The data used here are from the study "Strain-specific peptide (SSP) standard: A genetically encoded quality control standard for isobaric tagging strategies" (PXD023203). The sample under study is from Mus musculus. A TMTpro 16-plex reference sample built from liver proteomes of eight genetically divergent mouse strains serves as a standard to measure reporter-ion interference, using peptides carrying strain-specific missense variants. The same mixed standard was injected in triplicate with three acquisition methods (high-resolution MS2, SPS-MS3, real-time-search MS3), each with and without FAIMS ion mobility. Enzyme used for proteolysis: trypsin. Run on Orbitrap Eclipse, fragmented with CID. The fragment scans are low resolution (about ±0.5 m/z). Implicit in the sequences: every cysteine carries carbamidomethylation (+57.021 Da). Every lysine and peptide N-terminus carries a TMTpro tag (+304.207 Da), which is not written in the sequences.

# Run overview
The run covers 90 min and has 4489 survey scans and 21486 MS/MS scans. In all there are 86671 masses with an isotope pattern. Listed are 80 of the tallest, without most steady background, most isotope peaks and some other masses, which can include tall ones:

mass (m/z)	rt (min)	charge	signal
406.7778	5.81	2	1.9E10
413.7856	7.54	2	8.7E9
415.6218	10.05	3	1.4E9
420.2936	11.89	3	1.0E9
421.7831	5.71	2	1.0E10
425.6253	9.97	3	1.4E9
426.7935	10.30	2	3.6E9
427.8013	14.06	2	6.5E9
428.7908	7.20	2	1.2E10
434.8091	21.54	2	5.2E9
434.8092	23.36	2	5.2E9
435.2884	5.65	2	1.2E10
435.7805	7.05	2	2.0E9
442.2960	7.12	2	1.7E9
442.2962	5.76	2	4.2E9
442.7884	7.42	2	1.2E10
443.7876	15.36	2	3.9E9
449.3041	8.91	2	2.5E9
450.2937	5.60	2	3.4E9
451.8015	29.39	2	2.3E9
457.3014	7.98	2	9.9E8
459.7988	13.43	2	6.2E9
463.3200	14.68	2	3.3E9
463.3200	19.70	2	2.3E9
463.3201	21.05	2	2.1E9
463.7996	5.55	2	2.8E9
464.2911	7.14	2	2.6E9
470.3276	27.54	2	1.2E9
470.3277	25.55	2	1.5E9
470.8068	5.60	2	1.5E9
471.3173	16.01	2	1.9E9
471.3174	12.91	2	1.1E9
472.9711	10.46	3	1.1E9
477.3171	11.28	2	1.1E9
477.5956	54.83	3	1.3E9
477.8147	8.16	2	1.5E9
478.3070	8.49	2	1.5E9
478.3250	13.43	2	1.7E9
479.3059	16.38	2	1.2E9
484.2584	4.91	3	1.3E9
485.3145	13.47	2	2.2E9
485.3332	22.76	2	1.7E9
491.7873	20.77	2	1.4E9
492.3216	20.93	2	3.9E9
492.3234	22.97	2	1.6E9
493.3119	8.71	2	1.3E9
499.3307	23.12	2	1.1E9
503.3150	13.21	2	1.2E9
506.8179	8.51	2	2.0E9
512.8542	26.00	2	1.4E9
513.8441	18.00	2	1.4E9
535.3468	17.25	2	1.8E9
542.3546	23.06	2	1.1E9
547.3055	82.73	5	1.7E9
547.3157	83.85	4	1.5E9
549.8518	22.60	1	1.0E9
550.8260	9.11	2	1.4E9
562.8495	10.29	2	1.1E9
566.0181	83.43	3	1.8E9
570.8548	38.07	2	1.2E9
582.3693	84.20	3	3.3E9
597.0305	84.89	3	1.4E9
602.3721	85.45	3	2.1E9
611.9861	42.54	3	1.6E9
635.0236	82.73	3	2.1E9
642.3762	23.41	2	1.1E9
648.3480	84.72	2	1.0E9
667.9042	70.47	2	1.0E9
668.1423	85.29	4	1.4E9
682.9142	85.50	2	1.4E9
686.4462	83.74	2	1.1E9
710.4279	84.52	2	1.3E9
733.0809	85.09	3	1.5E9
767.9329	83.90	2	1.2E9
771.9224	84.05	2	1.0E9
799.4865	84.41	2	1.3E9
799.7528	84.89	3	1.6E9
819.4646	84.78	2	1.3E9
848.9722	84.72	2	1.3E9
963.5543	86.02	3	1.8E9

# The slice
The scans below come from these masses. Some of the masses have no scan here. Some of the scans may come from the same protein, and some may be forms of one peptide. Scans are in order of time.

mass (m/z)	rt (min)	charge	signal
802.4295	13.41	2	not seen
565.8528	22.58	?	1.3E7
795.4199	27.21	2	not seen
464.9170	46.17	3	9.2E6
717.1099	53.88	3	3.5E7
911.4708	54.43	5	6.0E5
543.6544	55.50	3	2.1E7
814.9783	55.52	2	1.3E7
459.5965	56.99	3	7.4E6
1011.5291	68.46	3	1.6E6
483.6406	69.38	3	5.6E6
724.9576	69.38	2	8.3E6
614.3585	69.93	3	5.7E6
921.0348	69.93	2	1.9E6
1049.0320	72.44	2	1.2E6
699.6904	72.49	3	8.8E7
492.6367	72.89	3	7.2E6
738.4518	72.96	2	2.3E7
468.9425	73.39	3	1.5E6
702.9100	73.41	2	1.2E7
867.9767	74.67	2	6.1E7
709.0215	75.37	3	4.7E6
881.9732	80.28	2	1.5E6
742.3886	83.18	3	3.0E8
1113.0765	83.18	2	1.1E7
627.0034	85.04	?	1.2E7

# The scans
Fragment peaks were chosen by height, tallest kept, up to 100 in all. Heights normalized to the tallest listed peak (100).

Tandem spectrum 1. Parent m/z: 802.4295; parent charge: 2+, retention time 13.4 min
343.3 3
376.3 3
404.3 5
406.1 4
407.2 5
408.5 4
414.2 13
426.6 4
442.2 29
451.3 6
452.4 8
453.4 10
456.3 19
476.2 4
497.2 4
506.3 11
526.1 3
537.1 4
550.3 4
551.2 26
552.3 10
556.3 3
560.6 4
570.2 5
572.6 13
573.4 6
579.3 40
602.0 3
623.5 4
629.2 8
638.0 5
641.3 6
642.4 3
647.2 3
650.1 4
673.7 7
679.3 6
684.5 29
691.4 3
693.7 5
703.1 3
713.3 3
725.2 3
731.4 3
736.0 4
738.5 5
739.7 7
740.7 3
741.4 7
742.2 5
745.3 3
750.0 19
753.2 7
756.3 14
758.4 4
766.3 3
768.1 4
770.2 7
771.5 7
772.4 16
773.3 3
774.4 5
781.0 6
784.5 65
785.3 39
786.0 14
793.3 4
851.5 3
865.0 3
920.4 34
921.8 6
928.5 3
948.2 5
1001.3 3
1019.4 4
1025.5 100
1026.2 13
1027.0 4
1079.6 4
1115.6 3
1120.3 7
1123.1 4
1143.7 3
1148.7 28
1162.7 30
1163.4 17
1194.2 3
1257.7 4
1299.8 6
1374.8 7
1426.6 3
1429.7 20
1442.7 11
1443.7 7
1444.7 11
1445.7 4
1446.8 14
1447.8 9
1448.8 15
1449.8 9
Sequences that fit:
- HHPEDVEPALR (0.99)
Protein: Aldo-keto reductase family 1 member A1 (Akr1a1, Q9JII6)
Identified fragments: a1+ = 414.2 | b1+ = 442.2 | y4+ = 456.3 | a2+ = 551.2 | b2+ = 579.3 | y6+ = 684.5 | b5+ = 920.4 | y8+ = 928.5 | b6+ = 1019.4 | y9+ = 1025.5 | b7+ = 1148.7 | y10+ = 1162.7 | b10+ = 1429.7

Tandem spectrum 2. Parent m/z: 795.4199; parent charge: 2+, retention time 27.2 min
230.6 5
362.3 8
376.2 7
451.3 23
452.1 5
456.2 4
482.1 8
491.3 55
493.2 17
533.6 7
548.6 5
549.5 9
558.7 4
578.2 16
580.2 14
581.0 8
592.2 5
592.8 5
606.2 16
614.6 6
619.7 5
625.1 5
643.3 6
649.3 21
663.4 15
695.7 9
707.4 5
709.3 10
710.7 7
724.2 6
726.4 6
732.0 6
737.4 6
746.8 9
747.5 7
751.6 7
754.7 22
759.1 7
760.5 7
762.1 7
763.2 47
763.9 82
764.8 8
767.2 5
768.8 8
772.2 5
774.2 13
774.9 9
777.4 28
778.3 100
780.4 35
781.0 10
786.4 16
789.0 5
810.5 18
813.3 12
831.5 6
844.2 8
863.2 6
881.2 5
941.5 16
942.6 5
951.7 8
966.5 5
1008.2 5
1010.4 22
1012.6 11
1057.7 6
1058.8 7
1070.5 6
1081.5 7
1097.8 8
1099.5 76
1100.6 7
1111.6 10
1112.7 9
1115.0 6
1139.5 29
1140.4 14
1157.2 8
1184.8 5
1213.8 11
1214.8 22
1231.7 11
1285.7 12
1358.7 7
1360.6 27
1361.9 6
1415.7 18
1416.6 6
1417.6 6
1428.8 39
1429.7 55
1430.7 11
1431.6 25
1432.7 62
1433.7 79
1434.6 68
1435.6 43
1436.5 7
Sequences that fit:
- ADSAMTEEK (0.99)
Protein: Solute carrier family 2, facilitated glucose transporter member 9 (Slc2a9, Q3T9X0)
Identified fragments: b1+ = 376.2 | y1+ = 451.3 | y1+ 13C = 452.1 | b2+ = 491.3 | b3+ = 578.2 | b4+ = 649.3 | y3+ = 709.3 | b5+ = 780.4 | parent-H2O++ = 786.4 | y4+ = 810.5 | y5+ = 941.5 | y5+ 13C = 942.6 | b7+ = 1010.4 | y6+ = 1012.6 | y7-H2O+ = 1081.5 | y7+ = 1099.5 | y7+ 13C = 1100.6 | b8+ = 1139.5 | b8+ 13C = 1140.4

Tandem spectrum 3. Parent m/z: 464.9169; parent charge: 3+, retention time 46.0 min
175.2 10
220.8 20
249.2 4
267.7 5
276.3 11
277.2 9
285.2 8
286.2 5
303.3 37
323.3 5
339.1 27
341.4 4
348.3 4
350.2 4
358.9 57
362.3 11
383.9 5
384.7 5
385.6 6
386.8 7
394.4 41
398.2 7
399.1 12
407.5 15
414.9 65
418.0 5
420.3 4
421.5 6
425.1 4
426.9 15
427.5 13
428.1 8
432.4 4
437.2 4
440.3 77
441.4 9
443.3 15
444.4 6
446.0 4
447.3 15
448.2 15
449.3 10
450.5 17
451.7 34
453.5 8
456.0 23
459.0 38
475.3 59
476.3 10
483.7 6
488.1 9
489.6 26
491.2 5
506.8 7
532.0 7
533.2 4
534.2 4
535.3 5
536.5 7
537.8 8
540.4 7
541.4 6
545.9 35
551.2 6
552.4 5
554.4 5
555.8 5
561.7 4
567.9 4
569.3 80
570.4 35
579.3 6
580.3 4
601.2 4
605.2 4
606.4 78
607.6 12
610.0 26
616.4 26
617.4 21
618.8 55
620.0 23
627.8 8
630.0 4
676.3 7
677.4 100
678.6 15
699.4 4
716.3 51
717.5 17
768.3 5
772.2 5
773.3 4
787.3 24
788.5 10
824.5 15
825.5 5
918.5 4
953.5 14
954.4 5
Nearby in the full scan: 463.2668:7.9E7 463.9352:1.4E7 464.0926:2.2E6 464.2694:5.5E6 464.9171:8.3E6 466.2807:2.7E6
Sequences that fit:
- GLMAFEHQR (0.99)
Protein: Neutral alpha-glucosidase AB (Ganab, Q8BHN3)
Identified fragments: y1+ = 175.2 | y3++ = 220.8 | y4-H2O++ = 276.3 | y4++ or y2-H2O+ = 285.2 | y2+ = 303.3 | y5++ = 358.9 | b1+ = 362.3 | y6++ = 394.4 | y3+ = 440.3 | y3+ 13C = 441.4 | a2+ = 447.3 | parent-H2O+++ = 459.0 | b2+ = 475.3 | b2+ 13C = 476.3 | b7++ = 545.9 | y4+ = 569.3 | y4+ 13C = 570.4 | b3+ = 606.4 | b8++ = 610.0 | b4+ = 677.4 | y5+ = 716.3 | y5+ 13C = 717.5 | y6+ = 787.3 | y6+ 13C = 788.5 | b5+ = 824.5 | b5+ 13C = 825.5 | y7+ = 918.5 | b6+ = 953.5 | b6+ 13C = 954.4

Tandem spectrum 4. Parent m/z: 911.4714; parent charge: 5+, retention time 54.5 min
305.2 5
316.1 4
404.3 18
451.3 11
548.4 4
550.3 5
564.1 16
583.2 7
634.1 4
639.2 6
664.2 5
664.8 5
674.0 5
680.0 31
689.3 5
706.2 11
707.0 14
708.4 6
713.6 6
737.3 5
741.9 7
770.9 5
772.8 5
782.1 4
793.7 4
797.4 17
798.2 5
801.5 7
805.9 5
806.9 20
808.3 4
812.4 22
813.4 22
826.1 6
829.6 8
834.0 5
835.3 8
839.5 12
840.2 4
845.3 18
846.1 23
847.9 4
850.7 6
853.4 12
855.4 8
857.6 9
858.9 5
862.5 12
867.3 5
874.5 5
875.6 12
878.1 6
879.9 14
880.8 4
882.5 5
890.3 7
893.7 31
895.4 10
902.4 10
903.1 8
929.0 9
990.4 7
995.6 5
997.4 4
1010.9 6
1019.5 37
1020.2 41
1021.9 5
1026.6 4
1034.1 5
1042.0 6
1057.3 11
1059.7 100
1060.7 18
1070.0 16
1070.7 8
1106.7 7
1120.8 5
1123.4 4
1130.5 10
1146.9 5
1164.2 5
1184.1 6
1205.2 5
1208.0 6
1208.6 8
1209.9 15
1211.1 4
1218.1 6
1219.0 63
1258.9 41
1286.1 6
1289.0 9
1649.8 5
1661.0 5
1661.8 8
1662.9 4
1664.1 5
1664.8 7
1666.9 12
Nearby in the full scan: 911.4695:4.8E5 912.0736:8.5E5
Sequences that fit:
- VPQESKDPAEGN[Deamidated]GAQPEATPGDGDKPEETQEK (0.75)
- something unlisted (0.25)
Protein: Neutral alpha-glucosidase AB (Ganab, Q8BHN3), if the peptide is right
Identified fragments: b1+ = 404.3 | y1+ = 451.3 | y3+ = 708.4 | b5+ or b10++ = 845.3 | y18+++ = 855.4 | y13++ = 1019.5 | b15++ = 1059.7 | y14++ = 1070.0 | y17-H2O++ = 1209.9 | y17++ = 1219.0 | b19++ = 1258.9

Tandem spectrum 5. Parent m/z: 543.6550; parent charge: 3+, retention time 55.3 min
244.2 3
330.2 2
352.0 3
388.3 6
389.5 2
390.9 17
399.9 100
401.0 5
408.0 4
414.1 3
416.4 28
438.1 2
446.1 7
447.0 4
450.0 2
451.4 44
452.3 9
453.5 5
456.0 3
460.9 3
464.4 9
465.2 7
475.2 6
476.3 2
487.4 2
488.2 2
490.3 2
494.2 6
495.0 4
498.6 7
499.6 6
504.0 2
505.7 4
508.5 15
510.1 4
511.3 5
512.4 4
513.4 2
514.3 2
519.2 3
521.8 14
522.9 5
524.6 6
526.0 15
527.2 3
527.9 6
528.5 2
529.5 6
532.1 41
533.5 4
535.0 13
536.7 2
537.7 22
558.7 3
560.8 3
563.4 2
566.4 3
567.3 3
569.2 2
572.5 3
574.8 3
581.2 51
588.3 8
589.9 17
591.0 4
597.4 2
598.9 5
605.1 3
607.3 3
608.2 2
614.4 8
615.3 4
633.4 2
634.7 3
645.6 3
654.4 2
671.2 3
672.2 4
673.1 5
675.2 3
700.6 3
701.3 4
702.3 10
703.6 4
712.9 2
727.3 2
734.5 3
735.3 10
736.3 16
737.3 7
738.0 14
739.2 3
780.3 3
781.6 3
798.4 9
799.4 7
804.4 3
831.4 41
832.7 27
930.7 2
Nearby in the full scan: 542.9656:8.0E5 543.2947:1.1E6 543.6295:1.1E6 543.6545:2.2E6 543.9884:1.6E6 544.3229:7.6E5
Sequences that fit:
- AVINEPSYK (0.99)
Protein: UDP-glucuronosyltransferase 2A3 (Ugt2a3, Q8BWQ1)
Identified fragments: y4++ = 399.9 | b5++ = 416.4 | y1+ = 451.4 | y1+ 13C = 452.3 | y5++ = 464.4 | b7++ = 508.5 | y6++ = 521.8 | parent-H2O+++ = 537.7 | b3+ = 588.3 | b8++ = 589.9 | y2+ = 614.4 | y2+ 13C = 615.3 | y3+ = 701.3 | b4+ = 702.3 | y4+ = 798.4 | b5+ = 831.4

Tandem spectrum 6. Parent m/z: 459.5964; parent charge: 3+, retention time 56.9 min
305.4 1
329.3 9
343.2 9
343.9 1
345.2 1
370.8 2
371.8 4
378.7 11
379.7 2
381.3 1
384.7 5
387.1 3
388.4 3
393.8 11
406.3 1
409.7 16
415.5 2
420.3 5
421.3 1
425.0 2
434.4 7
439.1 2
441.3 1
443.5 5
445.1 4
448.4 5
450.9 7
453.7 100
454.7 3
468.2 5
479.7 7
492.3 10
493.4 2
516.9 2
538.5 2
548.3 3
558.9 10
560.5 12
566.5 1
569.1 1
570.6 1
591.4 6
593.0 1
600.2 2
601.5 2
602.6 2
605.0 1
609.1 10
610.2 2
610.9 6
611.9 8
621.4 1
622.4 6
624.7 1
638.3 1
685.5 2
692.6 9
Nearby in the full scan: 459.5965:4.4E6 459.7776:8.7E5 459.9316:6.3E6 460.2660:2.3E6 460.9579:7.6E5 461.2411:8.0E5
Sequences that fit:
- WGHTVFVAR (0.99)
Protein: Aspartate dehydrogenase domain-containing protein (Aspdh, Q9DCQ2)
Identified fragments: b3++ = 343.2 | b4++ = 393.8 | y7++ = 415.5 | parent-H2O+++ = 453.7 | y4+ = 492.3 | y4+ 13C = 493.4 | b2+ = 548.3 | y5+ = 591.4 | y6+ = 692.6

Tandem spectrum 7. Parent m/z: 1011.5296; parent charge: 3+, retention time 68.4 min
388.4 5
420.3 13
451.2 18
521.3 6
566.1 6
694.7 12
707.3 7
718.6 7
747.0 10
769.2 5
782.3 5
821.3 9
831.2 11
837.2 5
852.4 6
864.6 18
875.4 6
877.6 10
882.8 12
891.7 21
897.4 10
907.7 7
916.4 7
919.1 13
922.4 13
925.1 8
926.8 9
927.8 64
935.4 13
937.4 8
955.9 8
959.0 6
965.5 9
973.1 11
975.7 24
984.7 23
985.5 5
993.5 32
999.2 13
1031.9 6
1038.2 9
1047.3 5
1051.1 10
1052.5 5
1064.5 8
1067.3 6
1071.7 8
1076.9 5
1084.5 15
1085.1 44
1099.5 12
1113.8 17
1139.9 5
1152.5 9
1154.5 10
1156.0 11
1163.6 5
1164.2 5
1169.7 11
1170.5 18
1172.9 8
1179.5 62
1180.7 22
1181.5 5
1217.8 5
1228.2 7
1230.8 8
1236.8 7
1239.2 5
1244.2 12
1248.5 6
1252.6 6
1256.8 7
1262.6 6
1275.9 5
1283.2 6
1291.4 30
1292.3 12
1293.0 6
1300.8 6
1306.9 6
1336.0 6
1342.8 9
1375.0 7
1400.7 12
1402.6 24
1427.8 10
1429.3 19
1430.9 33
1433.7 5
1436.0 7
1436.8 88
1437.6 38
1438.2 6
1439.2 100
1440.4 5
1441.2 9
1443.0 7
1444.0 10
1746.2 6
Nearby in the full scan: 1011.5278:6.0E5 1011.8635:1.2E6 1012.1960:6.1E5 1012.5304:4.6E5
Sequences that fit:
- DTGEEVEDGKIEEEGLNEK (0.99)
Protein: High mobility group nucleosome-binding domain-containing protein 5 (Hmgn5, Q9JL35)
Identified fragments: b1+ = 420.3 | y1+ = 451.2 | b2+ = 521.3 | b4+ = 707.3 | y5+ = 864.6 | b11++ = 891.7 | y11++ = 927.8 | b6+ = 935.4 | b12++ = 955.9 | y6+ = 993.5 | b7+ = 1064.5 | b14++ = 1085.1 | y14++ = 1099.5 | b15++ = 1113.8 | y15-H2O++ = 1154.5 | y15++ = 1163.6 | b16++ = 1170.5 | b8+ = 1179.5 | y16++ = 1228.2 | y17++ = 1256.8

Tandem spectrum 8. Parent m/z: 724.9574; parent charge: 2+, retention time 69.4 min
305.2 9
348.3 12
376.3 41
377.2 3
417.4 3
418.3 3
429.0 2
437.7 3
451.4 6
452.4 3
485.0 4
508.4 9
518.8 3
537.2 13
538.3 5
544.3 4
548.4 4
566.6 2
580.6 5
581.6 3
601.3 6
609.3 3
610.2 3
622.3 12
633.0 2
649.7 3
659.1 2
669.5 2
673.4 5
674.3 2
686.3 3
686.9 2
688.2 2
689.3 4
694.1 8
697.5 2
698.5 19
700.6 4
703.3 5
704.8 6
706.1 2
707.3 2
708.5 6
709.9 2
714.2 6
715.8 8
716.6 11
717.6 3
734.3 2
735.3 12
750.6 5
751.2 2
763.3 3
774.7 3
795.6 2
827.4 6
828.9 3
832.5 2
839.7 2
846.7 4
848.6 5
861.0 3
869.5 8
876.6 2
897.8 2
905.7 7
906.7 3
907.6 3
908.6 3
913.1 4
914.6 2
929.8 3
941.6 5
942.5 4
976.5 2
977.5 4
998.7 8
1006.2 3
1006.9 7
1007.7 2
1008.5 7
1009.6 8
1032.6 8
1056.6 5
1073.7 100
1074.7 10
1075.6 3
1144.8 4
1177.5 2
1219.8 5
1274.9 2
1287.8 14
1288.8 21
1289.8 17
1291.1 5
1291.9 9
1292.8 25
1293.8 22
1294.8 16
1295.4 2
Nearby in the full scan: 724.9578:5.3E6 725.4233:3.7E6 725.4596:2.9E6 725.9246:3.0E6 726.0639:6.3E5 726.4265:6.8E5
Sequences that fit:
- APAGILNGK (0.99)
Protein: C-1-tetrahydrofolate synthase, cytoplasmic (Mthfd1, Q922D8)
Identified fragments: a1+ = 348.3 | b1+ = 376.3 | b1+ 13C = 377.2 | y1+ = 451.4 | y2+ = 508.4 | b3+ = 544.3 | b4+ = 601.3 | y3+ = 622.3 | y5+ = 848.6 | b7+ = 941.6 | b7+ 13C = 942.5 | b8+ = 998.7 | y8+ = 1073.7 | y8+ 13C = 1074.7

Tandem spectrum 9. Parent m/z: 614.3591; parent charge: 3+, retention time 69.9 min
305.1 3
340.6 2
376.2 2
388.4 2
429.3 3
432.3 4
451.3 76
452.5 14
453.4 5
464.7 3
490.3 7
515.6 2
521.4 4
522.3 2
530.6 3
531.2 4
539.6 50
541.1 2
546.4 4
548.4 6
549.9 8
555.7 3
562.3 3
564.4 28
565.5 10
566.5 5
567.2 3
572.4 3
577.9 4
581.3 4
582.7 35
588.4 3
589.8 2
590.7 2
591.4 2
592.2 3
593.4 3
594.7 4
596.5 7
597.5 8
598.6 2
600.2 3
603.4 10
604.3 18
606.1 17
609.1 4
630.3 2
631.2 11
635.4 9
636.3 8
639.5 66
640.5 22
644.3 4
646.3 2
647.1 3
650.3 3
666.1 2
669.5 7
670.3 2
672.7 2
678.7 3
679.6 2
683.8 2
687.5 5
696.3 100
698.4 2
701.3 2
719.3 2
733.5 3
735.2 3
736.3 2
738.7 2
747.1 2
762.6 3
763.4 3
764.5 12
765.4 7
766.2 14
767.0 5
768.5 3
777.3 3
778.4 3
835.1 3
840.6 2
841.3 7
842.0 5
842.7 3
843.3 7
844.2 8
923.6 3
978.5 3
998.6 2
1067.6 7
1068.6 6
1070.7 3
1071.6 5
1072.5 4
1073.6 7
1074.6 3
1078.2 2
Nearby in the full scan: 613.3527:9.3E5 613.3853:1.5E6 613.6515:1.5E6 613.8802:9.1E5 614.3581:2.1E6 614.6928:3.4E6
Sequences that fit:
- GSLSNTNVEALK (0.99)
Protein: Acetyl-coenzyme A thioesterase (Acot12, Q9DBK0)
Identified fragments: y1+ = 451.3 | y1+ 13C = 452.5 | b8++ or y7++ = 539.6 | b3+ = 562.3 | y2+ = 564.4 | y2+ 13C = 565.5 | b9++ = 604.3 | y3+ = 635.4 | b10++ = 639.5 | b11++ = 696.3 | b5+ = 763.4 | y4+ = 764.5 | y4+ 13C = 765.4 | b7+ = 978.5

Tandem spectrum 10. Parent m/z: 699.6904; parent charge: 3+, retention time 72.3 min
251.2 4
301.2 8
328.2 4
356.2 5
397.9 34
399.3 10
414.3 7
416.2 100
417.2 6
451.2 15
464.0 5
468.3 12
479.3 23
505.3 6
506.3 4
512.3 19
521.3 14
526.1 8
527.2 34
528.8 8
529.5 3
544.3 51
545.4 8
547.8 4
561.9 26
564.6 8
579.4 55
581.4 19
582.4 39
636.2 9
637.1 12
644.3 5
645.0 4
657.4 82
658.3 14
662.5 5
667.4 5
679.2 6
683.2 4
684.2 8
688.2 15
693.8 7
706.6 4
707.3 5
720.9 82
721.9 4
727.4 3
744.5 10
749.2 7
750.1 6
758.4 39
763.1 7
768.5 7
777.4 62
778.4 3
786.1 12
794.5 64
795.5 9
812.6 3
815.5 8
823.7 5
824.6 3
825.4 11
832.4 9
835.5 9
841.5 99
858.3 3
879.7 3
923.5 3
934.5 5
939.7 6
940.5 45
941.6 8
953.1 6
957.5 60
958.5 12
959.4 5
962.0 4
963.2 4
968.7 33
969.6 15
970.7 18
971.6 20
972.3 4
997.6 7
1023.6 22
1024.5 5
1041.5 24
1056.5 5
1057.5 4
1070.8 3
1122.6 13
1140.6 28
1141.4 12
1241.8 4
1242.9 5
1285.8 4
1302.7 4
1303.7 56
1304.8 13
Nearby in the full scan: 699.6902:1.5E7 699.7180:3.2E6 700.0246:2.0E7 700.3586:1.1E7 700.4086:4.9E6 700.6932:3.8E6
Sequences that fit:
- YLDEDTVYHLQPSGR (0.99)
Protein: S-adenosylmethionine synthase isoform type-1 (Mat1a, Q91X83)
Identified fragments: y3-H2O+ = 301.2 | y7++ = 397.9 | y4-NH3+ = 399.3 | y4+ = 416.2 | y4+ 13C = 417.2 | b1+ = 468.3 | y8++ = 479.3 | b6++ = 521.3 | y9++ = 528.8 | y5+ = 544.3 | y5+ 13C = 545.4 | b7-H2O++ = 561.9 | y10++ = 579.4 | b2+ = 581.4 | y11++ = 637.1 | y6+ = 657.4 | y6+ 13C = 658.3 | b9++ = 720.9 | b10++ = 777.4 | y7+ = 794.5 | y7+ 13C = 795.5 | y14++ = 815.5 | b4+ = 825.4 | b11++ = 841.5 | b5+ = 940.5 | b5+ 13C = 941.6 | y8+ = 957.5 | y8+ 13C = 958.5 | b14++ = 962.0 | b6-H2O+ = 1023.6 | b6-H2O+ 13C = 1024.5 | b6+ = 1041.5 | y9+ = 1056.5 | y9+ 13C = 1057.5 | b7-H2O+ = 1122.6 | b7+ = 1140.6 | b8+ = 1303.7 | b8+ 13C = 1304.8

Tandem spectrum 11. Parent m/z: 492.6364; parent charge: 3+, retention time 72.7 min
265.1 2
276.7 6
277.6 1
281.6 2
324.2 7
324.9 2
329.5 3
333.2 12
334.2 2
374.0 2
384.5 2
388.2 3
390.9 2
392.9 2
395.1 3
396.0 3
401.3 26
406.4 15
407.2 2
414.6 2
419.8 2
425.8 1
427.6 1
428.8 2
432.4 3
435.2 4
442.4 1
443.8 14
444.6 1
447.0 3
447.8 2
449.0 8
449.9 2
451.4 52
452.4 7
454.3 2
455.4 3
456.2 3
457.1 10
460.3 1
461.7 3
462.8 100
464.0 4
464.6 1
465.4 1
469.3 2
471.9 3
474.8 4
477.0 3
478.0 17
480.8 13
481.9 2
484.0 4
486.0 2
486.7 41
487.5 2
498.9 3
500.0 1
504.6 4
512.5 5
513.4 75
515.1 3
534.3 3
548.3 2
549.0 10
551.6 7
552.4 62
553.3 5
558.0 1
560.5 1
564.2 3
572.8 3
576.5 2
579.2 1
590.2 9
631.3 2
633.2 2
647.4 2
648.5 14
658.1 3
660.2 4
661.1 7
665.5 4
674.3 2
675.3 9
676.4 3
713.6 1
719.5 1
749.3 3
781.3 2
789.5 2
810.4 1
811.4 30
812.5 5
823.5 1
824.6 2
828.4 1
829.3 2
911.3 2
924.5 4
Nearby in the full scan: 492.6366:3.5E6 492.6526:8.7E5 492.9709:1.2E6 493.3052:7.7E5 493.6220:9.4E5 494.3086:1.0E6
Sequences that fit:
- TELYITK (0.95)
Protein: 11-beta-hydroxysteroid dehydrogenase 1 (Hsd11b1, P50172)
Identified fragments: y3++ = 333.2 | b1+ or b4++ = 406.4 | y1+ = 451.4 | y1+ 13C = 452.4 | b5++ = 462.8 | parent-H2O+++ = 486.7 | b6++ = 513.4 | y2+ = 552.4 | y2+ 13C = 553.3 | b3+ or y3-NH3+ = 648.5 | y3+ = 665.5 | b4+ = 811.4 | b4+ 13C = 812.5

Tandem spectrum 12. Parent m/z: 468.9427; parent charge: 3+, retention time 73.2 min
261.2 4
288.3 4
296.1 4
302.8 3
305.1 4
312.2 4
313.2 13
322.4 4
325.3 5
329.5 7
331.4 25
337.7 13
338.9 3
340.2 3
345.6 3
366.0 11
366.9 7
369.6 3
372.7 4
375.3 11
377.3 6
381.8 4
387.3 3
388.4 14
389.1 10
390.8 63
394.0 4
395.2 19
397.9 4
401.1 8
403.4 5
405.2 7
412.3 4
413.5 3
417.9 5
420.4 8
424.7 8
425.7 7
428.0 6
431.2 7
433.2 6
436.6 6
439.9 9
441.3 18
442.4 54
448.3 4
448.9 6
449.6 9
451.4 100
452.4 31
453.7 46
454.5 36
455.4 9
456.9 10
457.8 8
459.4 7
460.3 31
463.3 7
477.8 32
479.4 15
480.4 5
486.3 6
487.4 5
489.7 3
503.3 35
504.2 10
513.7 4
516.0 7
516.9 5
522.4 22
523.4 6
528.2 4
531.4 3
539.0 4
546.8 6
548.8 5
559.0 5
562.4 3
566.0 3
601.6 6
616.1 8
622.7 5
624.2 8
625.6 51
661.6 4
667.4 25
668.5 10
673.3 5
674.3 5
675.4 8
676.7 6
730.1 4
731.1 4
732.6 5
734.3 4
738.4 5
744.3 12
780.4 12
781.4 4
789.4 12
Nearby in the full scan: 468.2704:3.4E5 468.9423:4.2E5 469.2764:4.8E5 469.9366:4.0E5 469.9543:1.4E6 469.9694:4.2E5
Sequences that fit:
- LDAAGGLQSLR (0.90)
Protein: Aspartate dehydrogenase domain-containing protein (Aspdh, Q9DCQ2)
Identified fragments: y2+ = 288.3 | y6++ = 337.7 | y7++ = 366.0 | y3+ = 375.3 | b6++ = 395.2 | y4+ = 503.3 | y4+ 13C = 504.2 | b10++ = 616.1 | b4+ = 675.4 | b6+ = 789.4

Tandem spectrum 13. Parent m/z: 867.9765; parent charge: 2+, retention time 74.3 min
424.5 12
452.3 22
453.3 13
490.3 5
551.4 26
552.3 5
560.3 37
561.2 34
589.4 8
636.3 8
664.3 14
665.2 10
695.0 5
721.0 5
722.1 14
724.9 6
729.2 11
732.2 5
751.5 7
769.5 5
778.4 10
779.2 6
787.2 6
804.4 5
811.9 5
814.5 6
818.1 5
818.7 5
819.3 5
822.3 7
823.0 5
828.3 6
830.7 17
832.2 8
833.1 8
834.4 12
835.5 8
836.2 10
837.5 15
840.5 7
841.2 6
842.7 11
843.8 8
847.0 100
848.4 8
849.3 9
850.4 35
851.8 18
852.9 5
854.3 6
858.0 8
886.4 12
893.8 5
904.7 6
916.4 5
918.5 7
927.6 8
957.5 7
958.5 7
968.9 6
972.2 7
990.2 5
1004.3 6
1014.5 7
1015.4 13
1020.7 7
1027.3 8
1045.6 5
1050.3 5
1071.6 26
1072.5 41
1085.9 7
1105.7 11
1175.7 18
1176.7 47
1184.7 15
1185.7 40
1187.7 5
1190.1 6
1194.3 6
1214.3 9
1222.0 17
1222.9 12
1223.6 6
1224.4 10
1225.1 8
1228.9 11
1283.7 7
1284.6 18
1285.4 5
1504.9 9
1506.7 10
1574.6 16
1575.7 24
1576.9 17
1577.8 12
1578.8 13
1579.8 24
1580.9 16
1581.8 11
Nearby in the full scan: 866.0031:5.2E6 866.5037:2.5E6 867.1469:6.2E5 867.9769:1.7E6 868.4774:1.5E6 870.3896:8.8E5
Sequences that fit:
- FVIGGPQGDAGVTGR (0.99)
Protein: S-adenosylmethionine synthase isoform type-1 (Mat1a, Q91X83)
Identified fragments: a1+ = 424.5 | b1+ = 452.3 | b2+ = 551.4 | b2+ 13C = 552.3 | y6+ = 560.3 | b5+ = 778.4 | b5+ 13C = 779.2 | y10+ = 957.5 | y11+ = 1014.5 | y12+ = 1071.6 | b9+ = 1175.7 | y13+ = 1184.7 | y14+ = 1283.7

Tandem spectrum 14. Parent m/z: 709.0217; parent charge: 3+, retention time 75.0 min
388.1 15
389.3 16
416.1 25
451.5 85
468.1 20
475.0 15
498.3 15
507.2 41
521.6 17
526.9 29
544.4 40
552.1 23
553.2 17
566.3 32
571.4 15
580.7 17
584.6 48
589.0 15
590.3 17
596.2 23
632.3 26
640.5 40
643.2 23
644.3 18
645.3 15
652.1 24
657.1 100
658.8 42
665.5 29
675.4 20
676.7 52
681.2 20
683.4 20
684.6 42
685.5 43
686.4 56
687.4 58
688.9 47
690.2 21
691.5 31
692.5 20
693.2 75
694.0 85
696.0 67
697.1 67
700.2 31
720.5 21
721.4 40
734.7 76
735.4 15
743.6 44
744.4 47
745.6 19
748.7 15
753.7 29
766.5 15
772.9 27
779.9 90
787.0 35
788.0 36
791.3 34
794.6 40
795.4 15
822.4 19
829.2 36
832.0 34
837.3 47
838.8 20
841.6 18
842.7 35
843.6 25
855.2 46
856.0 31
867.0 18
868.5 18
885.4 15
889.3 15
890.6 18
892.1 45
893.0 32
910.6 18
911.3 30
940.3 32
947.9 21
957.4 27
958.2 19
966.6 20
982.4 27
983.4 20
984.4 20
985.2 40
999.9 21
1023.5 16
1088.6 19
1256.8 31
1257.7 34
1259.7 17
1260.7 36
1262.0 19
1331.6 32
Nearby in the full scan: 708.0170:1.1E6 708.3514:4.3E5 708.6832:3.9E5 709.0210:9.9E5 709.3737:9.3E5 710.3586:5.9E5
Against scan 10, this peptide measures about 27.99 Da heavier. Recurring here: that scan's b1+, b5+, y4+, y5+, y6+ and y8+. Shifted by that mass, divided by the ion's charge: scan 10's b8+ to 1331.6, b9++ to 734.7, b10++ to 791.3, b11++ to 855.2, y14++ to 829.2.
Sequences that fit:
- YLDEDT[Formyl]VYHLQPSGR (0.70)
- something unlisted (0.30)
Protein: S-adenosylmethionine synthase isoform type-1 (Mat1a, Q91X83), if the peptide is right
Identified fragments: y4+ = 416.1 | b1+ = 468.1 | y5+ = 544.4 | y6+ = 657.1 | b9++ = 734.7 | y13++ = 772.9 | b10++ = 791.3 | y14++ = 829.2 | b11++ = 855.2 | b5+ = 940.3 | b13++ = 947.9 | y8+ = 957.4 | y8+ 13C = 958.2 | b8+ = 1331.6

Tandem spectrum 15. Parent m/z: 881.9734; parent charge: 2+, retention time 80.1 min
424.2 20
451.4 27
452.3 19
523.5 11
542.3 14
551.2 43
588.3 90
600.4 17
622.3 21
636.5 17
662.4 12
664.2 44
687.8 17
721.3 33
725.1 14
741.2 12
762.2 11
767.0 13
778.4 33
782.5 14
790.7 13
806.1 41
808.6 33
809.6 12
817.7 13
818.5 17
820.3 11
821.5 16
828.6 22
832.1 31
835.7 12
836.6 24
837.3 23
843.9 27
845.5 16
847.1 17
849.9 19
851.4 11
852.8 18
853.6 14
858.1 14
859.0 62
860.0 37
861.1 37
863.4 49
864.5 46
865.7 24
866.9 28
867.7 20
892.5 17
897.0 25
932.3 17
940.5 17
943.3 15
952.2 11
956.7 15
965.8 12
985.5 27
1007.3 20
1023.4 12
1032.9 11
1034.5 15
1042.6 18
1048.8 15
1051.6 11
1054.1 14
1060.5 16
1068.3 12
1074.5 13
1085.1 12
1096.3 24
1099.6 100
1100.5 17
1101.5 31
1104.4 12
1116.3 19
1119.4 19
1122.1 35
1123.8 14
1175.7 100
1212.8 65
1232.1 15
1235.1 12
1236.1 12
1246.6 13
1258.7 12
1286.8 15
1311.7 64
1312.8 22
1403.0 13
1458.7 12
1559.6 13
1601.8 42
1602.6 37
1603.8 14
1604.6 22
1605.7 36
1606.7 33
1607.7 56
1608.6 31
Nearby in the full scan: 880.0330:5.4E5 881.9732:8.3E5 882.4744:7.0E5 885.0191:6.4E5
Compared with scan 13, this peptide measures about 27.99 Da heavier. The peaks in common include that scan's b2+, b5+ and b9+. Moved by the same mass: scan 13's y6+ to 588.3, y10+ to 985.5, y11+ to 1042.6, y12+ to 1099.6, y13+ to 1212.8.
Sequences that fit:
- FVIGGPQGDAGVT[Formyl]GR (0.85)
- something unlisted (0.15)
Protein: S-adenosylmethionine synthase isoform type-1 (Mat1a, Q91X83)
Identified fragments: a1+ = 424.2 | a2+ = 523.5 | b2+ = 551.2 | y6+ = 588.3 | a3+ = 636.5 | b3+ = 664.2 | b4+ = 721.3 | b5+ = 778.4 | y10+ = 985.5 | y11+ = 1042.6 | b8+ = 1060.5 | y12+ = 1099.6 | y12+ 13C = 1100.5 | b9+ = 1175.7 | y13+ = 1212.8 | b10+ = 1246.6 | y14+ = 1311.7 | y14+ 13C = 1312.8 | b12+ = 1403.0

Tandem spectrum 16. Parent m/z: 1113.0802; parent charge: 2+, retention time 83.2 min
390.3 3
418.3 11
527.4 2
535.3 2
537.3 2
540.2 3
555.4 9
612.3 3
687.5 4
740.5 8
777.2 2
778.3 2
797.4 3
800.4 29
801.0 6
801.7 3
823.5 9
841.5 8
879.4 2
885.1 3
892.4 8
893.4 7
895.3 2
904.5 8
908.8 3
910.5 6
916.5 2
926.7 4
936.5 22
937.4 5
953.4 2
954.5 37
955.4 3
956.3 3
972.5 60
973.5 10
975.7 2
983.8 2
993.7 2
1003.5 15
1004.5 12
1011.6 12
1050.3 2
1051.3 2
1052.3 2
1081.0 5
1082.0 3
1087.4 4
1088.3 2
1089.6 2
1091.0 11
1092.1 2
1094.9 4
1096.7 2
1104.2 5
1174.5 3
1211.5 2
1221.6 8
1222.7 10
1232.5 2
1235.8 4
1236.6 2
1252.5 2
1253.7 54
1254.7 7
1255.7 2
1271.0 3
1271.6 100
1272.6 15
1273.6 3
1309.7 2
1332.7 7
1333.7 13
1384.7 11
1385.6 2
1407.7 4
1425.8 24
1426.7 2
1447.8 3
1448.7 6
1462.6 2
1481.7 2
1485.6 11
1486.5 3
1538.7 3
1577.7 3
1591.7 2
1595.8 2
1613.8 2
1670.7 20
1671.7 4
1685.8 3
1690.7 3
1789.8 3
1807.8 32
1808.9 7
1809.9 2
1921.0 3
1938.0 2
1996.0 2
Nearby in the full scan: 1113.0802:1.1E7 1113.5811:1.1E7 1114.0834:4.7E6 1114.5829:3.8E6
Sequences that fit:
- IHGQTIPSDGDIFTYTR (0.99)
Protein: Aldehyde dehydrogenase 1A1 (Aldh1a1, P24549)
Identified fragments: a1+ = 390.3 | b1+ = 418.3 | a2+ = 527.4 | b2-H2O+ = 537.3 | y4+ = 540.2 | b2+ = 555.4 | b3+ = 612.3 | b4+ = 740.5 | y6+ = 800.4 | b5-H2O+ = 823.5 | b5+ = 841.5 | y16++ = 904.5 | b6-H2O+ = 936.5 | b6-H2O+ 13C = 937.4 | b6+ = 954.5 | y8+ = 972.5 | y8+ 13C = 973.5 | parent-H2O++ = 1104.2 | y10+ = 1174.5 | b9-H2O+ = 1235.8 | b9+ = 1253.7 | b9+ 13C = 1254.7 | y11+ = 1271.6 | y11+ 13C = 1272.6 | y12+ = 1384.7 | y12+ 13C = 1385.6 | b11-H2O+ = 1407.7 | b11+ = 1425.8 | b11+ 13C = 1426.7 | y13+ = 1485.6 | y13+ 13C = 1486.5 | b12+ = 1538.7 | y14-H2O+ = 1595.8 | y14+ = 1613.8 | y15+ = 1670.7 | y15+ 13C = 1671.7 | b13+ = 1685.8 | y16-H2O+ = 1789.8 | y16+ = 1807.8 | y16+ 13C = 1808.9

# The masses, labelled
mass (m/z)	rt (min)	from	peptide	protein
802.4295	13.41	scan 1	HHPEDVEPALR	Akr1a1
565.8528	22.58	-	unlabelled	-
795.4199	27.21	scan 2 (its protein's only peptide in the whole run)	ADSAMTEEK	Slc2a9 (rests on one peptide)
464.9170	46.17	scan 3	GLMAFEHQR	Ganab
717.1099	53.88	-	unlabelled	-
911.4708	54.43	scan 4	VPQESKDPAEGN[Deamidated]GAQPEATPGDGDKPEETQEK (uncertain)	Ganab, if the peptide is right
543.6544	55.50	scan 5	AVINEPSYK	Ugt2a3
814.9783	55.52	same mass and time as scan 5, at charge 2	AVINEPSYK	Ugt2a3
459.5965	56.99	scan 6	WGHTVFVAR	Aspdh
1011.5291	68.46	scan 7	DTGEEVEDGKIEEEGLNEK	Hmgn5
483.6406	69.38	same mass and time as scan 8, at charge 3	APAGILNGK	Mthfd1
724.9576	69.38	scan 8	APAGILNGK	Mthfd1
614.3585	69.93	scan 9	GSLSNTNVEALK	Acot12
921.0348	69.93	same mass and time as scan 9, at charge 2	GSLSNTNVEALK	Acot12
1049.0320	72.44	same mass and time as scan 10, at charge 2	YLDEDTVYHLQPSGR	Mat1a
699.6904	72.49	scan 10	YLDEDTVYHLQPSGR	Mat1a
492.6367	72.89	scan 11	TELYITK	Hsd11b1
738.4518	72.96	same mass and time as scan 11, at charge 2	TELYITK	Hsd11b1
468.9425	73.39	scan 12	LDAAGGLQSLR	Aspdh
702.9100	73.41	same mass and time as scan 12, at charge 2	LDAAGGLQSLR	Aspdh
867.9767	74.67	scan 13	FVIGGPQGDAGVTGR	Mat1a
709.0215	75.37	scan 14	YLDEDT[Formyl]VYHLQPSGR (uncertain)	Mat1a, if the peptide is right
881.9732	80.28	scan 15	FVIGGPQGDAGVT[Formyl]GR	Mat1a
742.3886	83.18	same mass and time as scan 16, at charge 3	IHGQTIPSDGDIFTYTR	Aldh1a1
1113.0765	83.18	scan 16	IHGQTIPSDGDIFTYTR	Aldh1a1
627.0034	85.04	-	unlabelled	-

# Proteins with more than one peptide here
- Scans 6 and 12: 2 peptides of Aspartate dehydrogenase domain-containing protein (Aspdh, Q9DCQ2). These scans cover residues 121-129 and 141-151 of its 287 residues.
- Scans 10, 13 and 15: 2 peptides of S-adenosylmethionine synthase isoform type-1 (Mat1a, Q91X83). These scans cover residues 236-265 of its 396 residues. Scan 14 may belong here too.